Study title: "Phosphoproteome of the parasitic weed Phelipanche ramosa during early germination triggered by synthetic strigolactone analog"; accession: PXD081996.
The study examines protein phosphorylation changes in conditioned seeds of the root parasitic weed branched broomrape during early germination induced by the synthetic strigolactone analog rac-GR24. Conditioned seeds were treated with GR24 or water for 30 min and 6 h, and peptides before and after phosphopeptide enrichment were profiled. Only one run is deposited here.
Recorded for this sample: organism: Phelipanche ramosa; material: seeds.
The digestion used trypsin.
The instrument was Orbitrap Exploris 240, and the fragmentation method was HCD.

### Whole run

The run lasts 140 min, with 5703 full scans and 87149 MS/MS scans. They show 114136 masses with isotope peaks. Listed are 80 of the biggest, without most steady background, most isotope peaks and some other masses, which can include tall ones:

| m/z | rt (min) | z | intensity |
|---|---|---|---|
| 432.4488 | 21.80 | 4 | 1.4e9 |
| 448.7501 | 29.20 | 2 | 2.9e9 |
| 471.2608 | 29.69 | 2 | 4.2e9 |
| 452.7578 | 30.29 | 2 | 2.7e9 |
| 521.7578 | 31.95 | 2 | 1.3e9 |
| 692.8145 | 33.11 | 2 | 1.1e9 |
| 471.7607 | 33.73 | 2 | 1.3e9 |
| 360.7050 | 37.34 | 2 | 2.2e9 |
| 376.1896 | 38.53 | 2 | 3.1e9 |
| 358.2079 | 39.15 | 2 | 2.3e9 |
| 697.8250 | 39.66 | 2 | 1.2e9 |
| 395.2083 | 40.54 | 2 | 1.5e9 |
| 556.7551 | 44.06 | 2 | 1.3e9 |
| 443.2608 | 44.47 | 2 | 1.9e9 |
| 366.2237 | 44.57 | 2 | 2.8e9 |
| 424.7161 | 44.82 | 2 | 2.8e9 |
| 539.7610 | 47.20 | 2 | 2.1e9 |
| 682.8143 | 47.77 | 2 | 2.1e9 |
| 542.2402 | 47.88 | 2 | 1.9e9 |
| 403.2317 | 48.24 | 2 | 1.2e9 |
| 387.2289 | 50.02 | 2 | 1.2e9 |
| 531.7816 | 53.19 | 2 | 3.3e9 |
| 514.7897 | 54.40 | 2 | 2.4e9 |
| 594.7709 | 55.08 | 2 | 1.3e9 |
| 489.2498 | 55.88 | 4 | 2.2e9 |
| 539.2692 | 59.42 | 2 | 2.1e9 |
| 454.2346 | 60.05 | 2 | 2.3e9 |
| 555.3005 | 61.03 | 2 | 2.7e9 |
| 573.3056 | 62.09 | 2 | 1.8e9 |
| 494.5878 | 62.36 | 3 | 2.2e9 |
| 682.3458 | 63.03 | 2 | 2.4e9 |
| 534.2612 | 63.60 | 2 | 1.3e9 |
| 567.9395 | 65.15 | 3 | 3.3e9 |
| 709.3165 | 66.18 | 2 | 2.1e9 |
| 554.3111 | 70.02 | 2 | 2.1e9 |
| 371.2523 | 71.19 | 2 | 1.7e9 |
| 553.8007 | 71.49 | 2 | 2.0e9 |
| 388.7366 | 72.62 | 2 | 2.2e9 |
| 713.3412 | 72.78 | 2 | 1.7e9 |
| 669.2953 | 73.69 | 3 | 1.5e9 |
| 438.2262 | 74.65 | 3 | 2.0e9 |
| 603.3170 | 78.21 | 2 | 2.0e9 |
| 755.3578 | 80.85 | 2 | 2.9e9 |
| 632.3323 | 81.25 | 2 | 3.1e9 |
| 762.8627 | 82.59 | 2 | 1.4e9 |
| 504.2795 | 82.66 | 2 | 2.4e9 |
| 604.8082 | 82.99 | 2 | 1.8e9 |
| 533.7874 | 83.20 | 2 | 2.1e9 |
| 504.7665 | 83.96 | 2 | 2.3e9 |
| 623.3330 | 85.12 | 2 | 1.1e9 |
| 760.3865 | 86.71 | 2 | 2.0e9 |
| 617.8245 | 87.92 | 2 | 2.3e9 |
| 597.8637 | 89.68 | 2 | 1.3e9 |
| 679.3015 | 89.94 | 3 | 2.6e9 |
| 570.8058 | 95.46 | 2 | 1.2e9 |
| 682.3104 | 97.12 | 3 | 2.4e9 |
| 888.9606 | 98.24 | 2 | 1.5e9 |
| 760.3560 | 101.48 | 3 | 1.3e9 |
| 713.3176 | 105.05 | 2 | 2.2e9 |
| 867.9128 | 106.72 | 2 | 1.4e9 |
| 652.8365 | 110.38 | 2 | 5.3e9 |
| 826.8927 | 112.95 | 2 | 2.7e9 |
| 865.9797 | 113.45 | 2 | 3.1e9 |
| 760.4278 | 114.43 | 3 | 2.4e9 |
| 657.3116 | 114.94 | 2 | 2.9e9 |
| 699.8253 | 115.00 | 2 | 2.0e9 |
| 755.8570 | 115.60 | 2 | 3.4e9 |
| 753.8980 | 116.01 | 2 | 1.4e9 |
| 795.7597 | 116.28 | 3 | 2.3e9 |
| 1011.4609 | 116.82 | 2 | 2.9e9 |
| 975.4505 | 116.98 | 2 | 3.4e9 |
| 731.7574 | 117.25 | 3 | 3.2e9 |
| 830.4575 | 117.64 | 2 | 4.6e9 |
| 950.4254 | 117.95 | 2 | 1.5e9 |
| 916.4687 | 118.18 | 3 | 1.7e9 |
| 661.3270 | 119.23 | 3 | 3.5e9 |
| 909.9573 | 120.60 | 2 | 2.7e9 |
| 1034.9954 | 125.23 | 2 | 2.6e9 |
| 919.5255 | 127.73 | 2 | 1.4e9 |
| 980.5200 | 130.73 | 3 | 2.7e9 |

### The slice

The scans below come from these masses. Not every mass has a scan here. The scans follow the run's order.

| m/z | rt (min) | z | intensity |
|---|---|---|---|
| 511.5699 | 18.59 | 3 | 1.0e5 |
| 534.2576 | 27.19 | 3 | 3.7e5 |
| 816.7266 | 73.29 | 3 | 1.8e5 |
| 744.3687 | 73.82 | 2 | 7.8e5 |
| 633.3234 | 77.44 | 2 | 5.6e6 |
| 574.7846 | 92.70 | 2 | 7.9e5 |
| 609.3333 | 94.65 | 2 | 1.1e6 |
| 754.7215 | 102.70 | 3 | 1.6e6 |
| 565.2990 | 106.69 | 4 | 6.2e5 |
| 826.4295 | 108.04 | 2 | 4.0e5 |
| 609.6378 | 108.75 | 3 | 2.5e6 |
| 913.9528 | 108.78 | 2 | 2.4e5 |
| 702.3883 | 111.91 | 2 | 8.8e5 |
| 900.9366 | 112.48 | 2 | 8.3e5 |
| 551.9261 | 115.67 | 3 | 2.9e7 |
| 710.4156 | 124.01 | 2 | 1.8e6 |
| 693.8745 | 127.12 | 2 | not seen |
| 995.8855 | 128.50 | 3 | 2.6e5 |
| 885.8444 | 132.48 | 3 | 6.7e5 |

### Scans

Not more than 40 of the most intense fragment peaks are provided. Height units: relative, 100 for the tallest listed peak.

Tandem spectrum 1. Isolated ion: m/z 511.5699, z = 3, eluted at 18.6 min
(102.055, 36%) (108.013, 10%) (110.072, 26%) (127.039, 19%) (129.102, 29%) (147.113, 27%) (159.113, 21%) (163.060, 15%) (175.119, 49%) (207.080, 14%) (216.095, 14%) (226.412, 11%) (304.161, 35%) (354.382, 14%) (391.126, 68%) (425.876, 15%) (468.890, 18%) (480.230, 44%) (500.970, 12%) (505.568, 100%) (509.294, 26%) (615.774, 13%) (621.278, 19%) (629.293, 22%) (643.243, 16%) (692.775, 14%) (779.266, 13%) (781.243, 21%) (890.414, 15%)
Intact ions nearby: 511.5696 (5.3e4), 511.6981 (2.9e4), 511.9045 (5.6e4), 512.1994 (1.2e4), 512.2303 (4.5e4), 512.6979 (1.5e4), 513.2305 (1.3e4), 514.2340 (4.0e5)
Matched peaks: none made
Peptide: not identified

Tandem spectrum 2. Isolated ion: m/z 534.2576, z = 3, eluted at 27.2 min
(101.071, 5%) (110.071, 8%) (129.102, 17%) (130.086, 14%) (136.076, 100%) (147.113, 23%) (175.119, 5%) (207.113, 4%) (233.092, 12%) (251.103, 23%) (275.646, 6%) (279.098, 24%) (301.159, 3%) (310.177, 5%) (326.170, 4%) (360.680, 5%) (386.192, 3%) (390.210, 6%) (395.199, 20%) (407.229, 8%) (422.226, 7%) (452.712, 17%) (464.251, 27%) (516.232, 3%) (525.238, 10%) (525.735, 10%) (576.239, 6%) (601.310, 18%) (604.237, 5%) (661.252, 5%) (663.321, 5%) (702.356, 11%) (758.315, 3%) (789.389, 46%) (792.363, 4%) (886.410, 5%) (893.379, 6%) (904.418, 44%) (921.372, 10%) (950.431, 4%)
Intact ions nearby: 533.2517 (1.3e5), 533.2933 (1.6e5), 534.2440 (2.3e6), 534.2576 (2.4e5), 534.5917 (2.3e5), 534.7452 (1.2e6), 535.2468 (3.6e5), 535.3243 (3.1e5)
Matched peaks: 110.071 (immonium H) | 422.226 (b4) | 390.210 (y4) | 275.646 (b5(2+)) | 101.071 (immonium Q) | 175.119 (y1) | 360.680 (b7-H2O(2+)) | 663.321 (y6) | 950.431 (y9) | 792.363 (y7) | 326.170 (b6(2+))
Peptide: RAGHQTSAESWGTGR
Confidence: highly likely
Also possible: none in contention

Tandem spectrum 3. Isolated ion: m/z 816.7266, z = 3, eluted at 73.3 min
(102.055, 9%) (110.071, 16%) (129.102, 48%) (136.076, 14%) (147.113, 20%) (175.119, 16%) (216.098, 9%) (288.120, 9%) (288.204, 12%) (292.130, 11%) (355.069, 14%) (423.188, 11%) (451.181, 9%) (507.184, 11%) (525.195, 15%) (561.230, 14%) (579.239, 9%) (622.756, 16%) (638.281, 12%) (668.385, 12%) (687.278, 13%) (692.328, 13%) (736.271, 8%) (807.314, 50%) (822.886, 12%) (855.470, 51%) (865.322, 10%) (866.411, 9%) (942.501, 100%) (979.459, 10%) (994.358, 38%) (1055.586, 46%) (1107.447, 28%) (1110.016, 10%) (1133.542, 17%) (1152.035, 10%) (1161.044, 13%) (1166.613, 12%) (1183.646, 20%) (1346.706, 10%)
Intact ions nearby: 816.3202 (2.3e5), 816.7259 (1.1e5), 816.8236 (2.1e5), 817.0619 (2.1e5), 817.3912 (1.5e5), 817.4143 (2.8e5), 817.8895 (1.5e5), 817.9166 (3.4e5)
Matched peaks: 129.102 (y1-H2O) | 147.113 (y1) | 136.076 (immonium Y) | 1152.035 (y19-NH3(2+)) | 1110.016 (y18(2+)) | 979.459 (b8) | 102.055 (immonium E)
Peptide: KTFDMIQDLSESENKEDYKK
Confidence: about even
Also possible: none in contention

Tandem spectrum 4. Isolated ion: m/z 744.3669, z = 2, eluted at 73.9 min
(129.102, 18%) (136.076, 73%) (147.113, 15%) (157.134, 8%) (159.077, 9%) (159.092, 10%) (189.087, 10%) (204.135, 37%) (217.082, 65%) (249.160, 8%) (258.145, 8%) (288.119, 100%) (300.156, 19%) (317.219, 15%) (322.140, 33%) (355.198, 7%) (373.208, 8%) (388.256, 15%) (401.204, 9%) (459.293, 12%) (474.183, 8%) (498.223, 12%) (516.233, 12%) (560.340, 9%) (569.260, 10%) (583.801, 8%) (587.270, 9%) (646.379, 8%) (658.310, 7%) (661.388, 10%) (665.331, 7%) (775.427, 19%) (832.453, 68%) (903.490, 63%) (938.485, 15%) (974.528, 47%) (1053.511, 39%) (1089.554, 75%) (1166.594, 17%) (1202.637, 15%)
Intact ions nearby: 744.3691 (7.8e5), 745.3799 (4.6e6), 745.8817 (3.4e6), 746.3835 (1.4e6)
Matched peaks: none made
Peptide: not identified

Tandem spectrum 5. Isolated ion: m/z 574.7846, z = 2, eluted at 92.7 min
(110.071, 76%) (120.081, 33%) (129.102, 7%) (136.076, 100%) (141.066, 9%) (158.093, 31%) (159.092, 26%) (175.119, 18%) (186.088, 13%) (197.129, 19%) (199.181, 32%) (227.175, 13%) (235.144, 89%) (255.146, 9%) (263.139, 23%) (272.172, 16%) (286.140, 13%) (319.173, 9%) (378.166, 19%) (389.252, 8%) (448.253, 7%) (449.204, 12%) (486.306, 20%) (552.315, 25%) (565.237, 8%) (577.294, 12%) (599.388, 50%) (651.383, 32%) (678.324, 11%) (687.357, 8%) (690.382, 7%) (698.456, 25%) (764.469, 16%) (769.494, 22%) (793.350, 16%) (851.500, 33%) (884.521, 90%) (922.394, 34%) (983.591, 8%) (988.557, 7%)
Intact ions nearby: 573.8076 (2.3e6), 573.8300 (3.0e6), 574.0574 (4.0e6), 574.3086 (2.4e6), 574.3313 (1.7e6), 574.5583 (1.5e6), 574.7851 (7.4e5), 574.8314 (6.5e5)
Matched peaks: 922.394 (y8) | 199.181 (a2) | 158.093 (y1-NH3) | 175.119 (y1) | 793.350 (y7) | 227.175 (b2) | 678.324 (y6) | 319.173 (y3) | 565.237 (y5)
Peptide: LLEDIMDGSR
Confidence: almost certain
Also possible: none in contention

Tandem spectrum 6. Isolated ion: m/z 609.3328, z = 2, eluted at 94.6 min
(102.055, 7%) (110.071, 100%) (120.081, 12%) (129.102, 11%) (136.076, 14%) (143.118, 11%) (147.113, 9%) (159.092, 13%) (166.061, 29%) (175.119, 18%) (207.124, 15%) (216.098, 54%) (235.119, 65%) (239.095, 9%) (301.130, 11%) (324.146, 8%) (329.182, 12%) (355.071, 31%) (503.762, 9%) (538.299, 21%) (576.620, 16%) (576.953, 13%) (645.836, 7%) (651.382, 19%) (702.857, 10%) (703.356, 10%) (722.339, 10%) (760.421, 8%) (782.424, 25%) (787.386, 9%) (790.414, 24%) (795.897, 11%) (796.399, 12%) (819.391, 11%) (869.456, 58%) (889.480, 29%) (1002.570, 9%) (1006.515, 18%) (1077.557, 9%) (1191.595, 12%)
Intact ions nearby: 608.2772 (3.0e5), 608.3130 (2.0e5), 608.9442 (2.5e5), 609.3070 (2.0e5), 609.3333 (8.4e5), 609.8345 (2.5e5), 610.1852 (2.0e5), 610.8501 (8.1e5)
Matched peaks: 216.098 (b2) | 889.480 (y8) | 790.414 (y7) | 329.182 (b3) | 129.102 (y1-H2O) | 147.113 (y1) | 1002.570 (y9)
Peptide: TNIVNMVDIAK
Confidence: highly likely
Also possible: none in contention

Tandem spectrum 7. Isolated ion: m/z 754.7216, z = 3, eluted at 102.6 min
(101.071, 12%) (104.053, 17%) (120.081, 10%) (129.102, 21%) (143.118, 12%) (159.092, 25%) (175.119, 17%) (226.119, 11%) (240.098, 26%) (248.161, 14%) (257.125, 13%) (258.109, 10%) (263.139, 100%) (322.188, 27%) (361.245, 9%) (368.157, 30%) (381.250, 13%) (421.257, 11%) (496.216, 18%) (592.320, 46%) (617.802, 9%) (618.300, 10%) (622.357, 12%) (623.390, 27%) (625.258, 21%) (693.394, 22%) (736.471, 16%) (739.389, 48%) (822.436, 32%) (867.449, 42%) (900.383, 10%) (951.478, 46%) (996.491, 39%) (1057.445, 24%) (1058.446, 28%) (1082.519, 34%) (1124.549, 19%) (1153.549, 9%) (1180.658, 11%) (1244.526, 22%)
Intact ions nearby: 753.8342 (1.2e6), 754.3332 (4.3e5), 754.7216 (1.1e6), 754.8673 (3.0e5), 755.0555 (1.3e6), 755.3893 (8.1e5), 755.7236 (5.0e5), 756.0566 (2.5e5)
Matched peaks: 951.478 (y8) | 1082.519 (y9) | 822.436 (y7) | 322.188 (b3-H2O) | 623.390 (b6) | 693.394 (y6) | 129.102 (y1-H2O) | 104.053 (immonium M) | 736.471 (b7) | 248.161 (y2) | 381.250 (internal-PLAV) | 622.357 (y5) | 226.119 (b2-NH3) | 120.081 (immonium F) | 361.245 (y3) | 1153.549 (y10)
Peptide: NKPLAVIGGGDSAMEEANFLTK
Confidence: highly likely
Also possible: none in contention

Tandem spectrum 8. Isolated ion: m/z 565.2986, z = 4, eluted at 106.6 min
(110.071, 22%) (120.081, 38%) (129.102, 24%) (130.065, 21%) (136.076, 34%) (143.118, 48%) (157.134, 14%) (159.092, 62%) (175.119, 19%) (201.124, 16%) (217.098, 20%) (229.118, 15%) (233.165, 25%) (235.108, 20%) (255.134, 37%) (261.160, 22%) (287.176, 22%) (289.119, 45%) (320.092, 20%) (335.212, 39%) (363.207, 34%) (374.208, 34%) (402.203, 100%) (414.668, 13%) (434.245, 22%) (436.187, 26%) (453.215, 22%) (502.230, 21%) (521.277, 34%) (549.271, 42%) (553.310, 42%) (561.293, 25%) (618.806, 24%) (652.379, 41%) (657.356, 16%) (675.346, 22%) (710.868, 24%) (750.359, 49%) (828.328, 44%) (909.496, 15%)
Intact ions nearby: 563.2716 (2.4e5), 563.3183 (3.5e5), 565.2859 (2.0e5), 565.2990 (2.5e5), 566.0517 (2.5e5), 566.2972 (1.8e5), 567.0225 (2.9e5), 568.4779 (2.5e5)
Matched peaks: 159.092 (immonium W) | 750.359 (y5) | 553.310 (b5) | 652.379 (b6) | 136.076 (immonium Y) | 561.293 (y9(2+)) | 618.806 (y10(2+)) | 710.868 (y12(2+)) | 675.346 (y11(2+)) | 175.119 (y1) | 909.496 (b8)
Peptide: RPLADVWALDTAAKPYEWR
Confidence: highly likely
Also possible: none in contention

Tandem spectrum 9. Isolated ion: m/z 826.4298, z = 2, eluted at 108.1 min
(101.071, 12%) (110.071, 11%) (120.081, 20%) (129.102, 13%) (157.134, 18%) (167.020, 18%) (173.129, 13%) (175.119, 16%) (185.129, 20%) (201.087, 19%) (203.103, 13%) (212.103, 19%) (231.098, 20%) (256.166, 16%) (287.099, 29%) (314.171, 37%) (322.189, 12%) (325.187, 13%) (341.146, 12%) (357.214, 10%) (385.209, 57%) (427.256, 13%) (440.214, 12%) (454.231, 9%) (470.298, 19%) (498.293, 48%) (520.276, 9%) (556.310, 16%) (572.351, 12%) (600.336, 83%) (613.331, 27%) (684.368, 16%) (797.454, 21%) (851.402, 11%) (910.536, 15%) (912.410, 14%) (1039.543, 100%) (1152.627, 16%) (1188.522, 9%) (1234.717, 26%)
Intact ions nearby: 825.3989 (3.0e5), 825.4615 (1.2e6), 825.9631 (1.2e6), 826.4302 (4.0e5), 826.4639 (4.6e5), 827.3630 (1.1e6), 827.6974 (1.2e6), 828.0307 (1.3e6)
Matched peaks: 287.099 (b3) | 613.331 (y7) | 1234.717 (y13) | 797.454 (y9) | 556.310 (y6) | 684.368 (y8) | 910.536 (y10) | 129.102 (y1-H2O) | 325.187 (internal-PNL)
Peptide: DGNMPNLILAGPPGTGK
Confidence: highly likely
Also possible: none in contention

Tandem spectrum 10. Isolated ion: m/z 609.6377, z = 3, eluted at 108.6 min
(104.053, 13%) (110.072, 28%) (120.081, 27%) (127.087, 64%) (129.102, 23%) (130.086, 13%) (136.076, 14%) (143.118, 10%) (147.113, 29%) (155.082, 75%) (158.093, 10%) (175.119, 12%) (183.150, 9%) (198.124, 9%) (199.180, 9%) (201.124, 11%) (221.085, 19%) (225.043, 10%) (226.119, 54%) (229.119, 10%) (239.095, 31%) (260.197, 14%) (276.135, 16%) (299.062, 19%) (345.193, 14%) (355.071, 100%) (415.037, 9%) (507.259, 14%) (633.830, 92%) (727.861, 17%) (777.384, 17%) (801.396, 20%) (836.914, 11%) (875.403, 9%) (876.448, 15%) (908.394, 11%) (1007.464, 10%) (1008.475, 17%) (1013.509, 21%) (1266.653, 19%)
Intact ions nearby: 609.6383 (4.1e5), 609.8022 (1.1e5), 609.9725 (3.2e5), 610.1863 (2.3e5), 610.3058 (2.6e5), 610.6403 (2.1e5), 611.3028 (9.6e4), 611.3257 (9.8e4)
Matched peaks: 633.830 (y12(2+)) | 155.082 (b2) | 127.087 (a2) | 226.119 (b3) | 147.113 (y1) | 110.072 (immonium H) | 120.081 (immonium F) | 129.102 (y1-H2O) | 1013.509 (y9) | 801.396 (y15(2+)) | 1266.653 (y12) | 777.384 (y7) | 727.861 (y14(2+)) | 276.135 (internal-AFG) | 876.448 (y8) | 507.259 (y9(2+)) | 260.197 (y2) | 104.053 (immonium M) | 130.086 (y1-NH3) | 836.914 (y16(2+)) | 198.124 (a3)
Peptide: GPAFGMPGVHVDGMDVLK
Confidence: almost certain
Also possible: none in contention

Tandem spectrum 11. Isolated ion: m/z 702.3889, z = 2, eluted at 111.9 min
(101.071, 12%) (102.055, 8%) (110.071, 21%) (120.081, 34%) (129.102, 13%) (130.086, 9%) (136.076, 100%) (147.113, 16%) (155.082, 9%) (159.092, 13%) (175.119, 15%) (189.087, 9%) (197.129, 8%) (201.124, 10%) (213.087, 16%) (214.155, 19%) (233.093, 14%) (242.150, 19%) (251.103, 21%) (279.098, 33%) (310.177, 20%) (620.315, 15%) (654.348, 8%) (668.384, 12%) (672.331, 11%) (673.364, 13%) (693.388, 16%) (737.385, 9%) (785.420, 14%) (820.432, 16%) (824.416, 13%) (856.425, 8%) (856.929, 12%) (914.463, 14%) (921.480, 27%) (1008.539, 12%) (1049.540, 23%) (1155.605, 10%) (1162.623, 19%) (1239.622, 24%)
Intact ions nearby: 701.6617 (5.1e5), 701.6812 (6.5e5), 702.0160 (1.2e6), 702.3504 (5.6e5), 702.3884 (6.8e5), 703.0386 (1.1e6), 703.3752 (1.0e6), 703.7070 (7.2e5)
Matched peaks: 120.081 (immonium F) | 921.480 (y8) | 1049.540 (y9) | 1162.623 (y10) | 242.150 (b2) | 214.155 (a2) | 820.432 (y7) | 693.388 (precursor-H2O(2+)) | 175.119 (y1) | 785.420 (b7-NH3) | 673.364 (y6) | 101.071 (a1) | 1155.605 (b10-NH3) | 102.055 (immonium E)
Peptide: QLLQTFAQELGR
Confidence: almost certain
Also possible: none in contention

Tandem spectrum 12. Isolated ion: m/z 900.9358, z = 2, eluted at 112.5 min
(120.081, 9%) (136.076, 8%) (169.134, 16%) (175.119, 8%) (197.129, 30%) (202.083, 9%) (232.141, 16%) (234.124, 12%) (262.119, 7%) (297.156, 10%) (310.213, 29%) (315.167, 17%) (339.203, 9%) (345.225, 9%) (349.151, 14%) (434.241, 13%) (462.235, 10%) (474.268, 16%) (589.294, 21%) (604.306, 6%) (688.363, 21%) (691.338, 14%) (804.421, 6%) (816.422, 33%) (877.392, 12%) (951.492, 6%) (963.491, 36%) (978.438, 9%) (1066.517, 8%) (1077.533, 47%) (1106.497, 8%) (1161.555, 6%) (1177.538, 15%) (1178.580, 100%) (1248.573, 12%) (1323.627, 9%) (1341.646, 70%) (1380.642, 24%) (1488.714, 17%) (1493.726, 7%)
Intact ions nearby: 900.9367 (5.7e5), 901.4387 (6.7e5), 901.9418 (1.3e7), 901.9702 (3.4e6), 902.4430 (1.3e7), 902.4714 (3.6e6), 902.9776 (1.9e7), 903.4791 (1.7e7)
Matched peaks: 1177.538 (y10) | 877.392 (y7) | 1248.573 (y11) | 978.438 (y8) | 1106.497 (y9) | 175.119 (y1)
Peptide: VDPLQAAQTPVDEMMR
Confidence: highly likely
Also possible: none in contention

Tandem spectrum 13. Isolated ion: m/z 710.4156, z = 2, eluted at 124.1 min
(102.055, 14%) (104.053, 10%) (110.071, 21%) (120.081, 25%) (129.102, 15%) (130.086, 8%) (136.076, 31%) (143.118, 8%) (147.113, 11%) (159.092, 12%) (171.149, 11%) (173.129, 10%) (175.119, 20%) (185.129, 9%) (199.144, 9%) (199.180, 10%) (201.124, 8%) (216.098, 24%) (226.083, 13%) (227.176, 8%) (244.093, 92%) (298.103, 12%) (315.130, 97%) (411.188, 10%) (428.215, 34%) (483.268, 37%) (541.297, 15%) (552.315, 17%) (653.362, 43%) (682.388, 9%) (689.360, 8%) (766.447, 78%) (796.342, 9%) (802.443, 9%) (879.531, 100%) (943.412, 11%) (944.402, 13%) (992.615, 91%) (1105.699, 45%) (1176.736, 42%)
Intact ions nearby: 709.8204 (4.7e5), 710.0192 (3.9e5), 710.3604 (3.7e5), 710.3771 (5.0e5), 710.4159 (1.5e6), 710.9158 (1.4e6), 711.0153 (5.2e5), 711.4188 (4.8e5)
Matched peaks: 879.531 (y7) | 315.130 (b3) | 244.093 (b2) | 992.615 (y8) | 766.447 (y6) | 1105.699 (y9) | 653.362 (y5) | 1176.736 (y10) | 428.215 (b4) | 136.076 (immonium Y) | 216.098 (a2) | 175.119 (y1) | 552.315 (y4) | 541.297 (b5) | 102.055 (immonium E) | 226.083 (b2-H2O) | 298.103 (b3-NH3) | 199.180 (internal-LL-CO) | 411.188 (b4-NH3) | 185.129 (internal-AL) | 227.176 (internal-LL)
Peptide: NEALLLLTYLTR
Confidence: almost certain
Also possible: none in contention

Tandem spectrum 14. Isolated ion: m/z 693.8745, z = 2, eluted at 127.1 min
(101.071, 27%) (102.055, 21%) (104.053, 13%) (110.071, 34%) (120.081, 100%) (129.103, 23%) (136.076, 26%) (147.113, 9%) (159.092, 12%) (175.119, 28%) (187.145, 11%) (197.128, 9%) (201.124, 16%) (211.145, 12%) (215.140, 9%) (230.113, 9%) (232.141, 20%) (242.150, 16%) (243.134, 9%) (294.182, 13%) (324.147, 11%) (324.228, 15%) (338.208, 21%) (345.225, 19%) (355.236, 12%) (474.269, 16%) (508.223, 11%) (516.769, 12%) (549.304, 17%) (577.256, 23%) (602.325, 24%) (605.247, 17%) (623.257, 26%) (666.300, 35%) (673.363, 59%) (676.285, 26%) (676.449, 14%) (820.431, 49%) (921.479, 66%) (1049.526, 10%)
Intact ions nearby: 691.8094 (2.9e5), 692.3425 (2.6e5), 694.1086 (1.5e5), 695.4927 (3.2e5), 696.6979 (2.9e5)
Against scan 11, this peptide measures about 17.03 Da lighter. Shared peaks include that scan's y1, y6, y7 and y8.
Matched peaks: 120.081 (immonium F) | 921.479 (y8) | 673.363 (y6) | 820.431 (y7) | 175.119 (y1) | 101.071 (immonium Q) | 602.325 (y5) | 102.055 (immonium E) | 338.208 (b3) | 232.141 (y2) | 345.225 (y3) | 549.304 (b5-H2O) | 242.150 (internal-LQ) | 474.269 (y4) | 355.236 (internal-LLQ) | 197.128 (a2) | 243.134 (internal-EL) | 215.140 (internal-EL-CO) | 230.113 (internal-QT)
Peptide: (pyro)-QLLQTFAQELGR
Confidence: almost certain
Also possible: none in contention

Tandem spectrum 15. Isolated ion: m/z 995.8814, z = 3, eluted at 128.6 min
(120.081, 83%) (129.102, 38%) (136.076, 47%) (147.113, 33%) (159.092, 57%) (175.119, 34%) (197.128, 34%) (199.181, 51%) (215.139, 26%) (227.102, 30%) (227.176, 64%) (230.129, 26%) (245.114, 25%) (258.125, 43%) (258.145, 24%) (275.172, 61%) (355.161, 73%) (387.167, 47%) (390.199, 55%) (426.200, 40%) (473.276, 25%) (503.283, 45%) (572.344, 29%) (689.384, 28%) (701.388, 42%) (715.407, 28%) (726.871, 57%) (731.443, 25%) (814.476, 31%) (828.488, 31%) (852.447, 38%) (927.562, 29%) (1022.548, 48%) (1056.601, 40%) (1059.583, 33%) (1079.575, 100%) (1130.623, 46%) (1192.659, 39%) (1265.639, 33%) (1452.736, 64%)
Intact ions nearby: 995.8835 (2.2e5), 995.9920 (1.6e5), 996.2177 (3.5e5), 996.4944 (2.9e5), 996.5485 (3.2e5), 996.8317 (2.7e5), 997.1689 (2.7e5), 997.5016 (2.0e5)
Matched peaks: 1079.575 (y10) | 355.161 (internal-PEQ) | 227.176 (b2) | 275.172 (y2) | 390.199 (y3) | 199.181 (a2) | 1022.548 (y9) | 136.076 (immonium Y) | 503.283 (y4) | 701.388 (internal-PVYLVE) | 1056.601 (b9) | 426.200 (internal-QAPE) | 1192.659 (y11) | 129.102 (y1-H2O) | 852.447 (y7) | 197.128 (internal-PV) | 147.113 (y1) | 828.488 (b7) | 227.102 (internal-EP) | 927.562 (b8) | 572.344 (internal-PVYLV) | 715.407 (b6) | 689.384 (y6) | 473.276 (internal-PVYL) | 258.145 (y2-NH3)
Peptide: LLEPVYLVEIQAPEQALGGIYSVLN(deam)QK
Confidence: almost certain
Also possible: none in contention

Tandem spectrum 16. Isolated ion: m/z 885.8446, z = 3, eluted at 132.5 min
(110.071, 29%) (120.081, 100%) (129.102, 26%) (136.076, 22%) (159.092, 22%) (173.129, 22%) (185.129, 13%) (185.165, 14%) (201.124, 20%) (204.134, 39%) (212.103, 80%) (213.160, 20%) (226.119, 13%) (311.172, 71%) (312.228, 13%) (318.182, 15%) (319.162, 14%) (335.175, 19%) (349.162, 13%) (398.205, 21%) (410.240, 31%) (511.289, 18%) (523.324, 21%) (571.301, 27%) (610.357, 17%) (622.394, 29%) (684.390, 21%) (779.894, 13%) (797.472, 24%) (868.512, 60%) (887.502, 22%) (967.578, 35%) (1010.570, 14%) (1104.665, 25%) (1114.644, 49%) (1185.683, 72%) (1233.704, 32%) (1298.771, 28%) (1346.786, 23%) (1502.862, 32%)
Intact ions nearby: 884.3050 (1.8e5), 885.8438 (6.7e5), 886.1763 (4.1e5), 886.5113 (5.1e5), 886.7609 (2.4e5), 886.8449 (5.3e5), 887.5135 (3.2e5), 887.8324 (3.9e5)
Matched peaks: 120.081 (immonium F) | 212.103 (internal-PN) | 1185.683 (y11) | 311.172 (internal-PNV) | 868.512 (y8) | 1114.644 (y10) | 204.134 (y2) | 967.578 (y9) | 1502.862 (y14) | 410.240 (internal-PNVV) | 110.071 (immonium H) | 622.394 (internal-PNVVLV) | 1298.771 (y12) | 571.301 (y5) | 129.102 (y1-H2O) | 797.472 (y7) | 173.129 (a2) | 398.205 (internal-SPNV) | 523.324 (internal-PNVVL) | 684.390 (y6) | 201.124 (b2) | 213.160 (internal-VL) | 335.175 (y3) | 511.289 (b5) | 610.357 (b6) | 318.182 (internal-IGF) | 185.165 (internal-VL-CO) | 185.129 (internal-IA) | 312.228 (internal-VVL)
Peptide: ISPNVVLVMSIGFIAFVAILHVMGK
Confidence: almost certain
Also possible: none in contention

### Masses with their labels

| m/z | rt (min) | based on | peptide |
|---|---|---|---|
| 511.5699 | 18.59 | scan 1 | unassigned |
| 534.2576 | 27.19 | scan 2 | RAGHQTSAESWGTGR |
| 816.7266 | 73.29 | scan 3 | KTFDMIQDLSESENKEDYKK (uncertain) |
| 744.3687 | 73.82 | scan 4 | unassigned |
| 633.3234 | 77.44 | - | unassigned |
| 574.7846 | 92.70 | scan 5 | LLEDIMDGSR |
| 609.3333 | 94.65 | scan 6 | TNIVNMVDIAK |
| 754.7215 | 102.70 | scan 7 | NKPLAVIGGGDSAMEEANFLTK |
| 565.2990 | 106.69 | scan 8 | RPLADVWALDTAAKPYEWR |
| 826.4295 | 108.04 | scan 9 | DGNMPNLILAGPPGTGK |
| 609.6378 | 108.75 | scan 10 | GPAFGMPGVHVDGMDVLK |
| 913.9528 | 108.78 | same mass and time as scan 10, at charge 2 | GPAFGMPGVHVDGMDVLK |
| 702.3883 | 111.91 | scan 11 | QLLQTFAQELGR |
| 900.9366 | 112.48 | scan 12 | VDPLQAAQTPVDEMMR |
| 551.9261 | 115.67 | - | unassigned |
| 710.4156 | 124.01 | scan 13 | NEALLLLTYLTR |
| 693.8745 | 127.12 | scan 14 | (pyro)-QLLQTFAQELGR |
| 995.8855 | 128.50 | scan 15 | LLEPVYLVEIQAPEQALGGIYSVLN(deam)QK |
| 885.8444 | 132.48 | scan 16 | ISPNVVLVMSIGFIAFVAILHVMGK |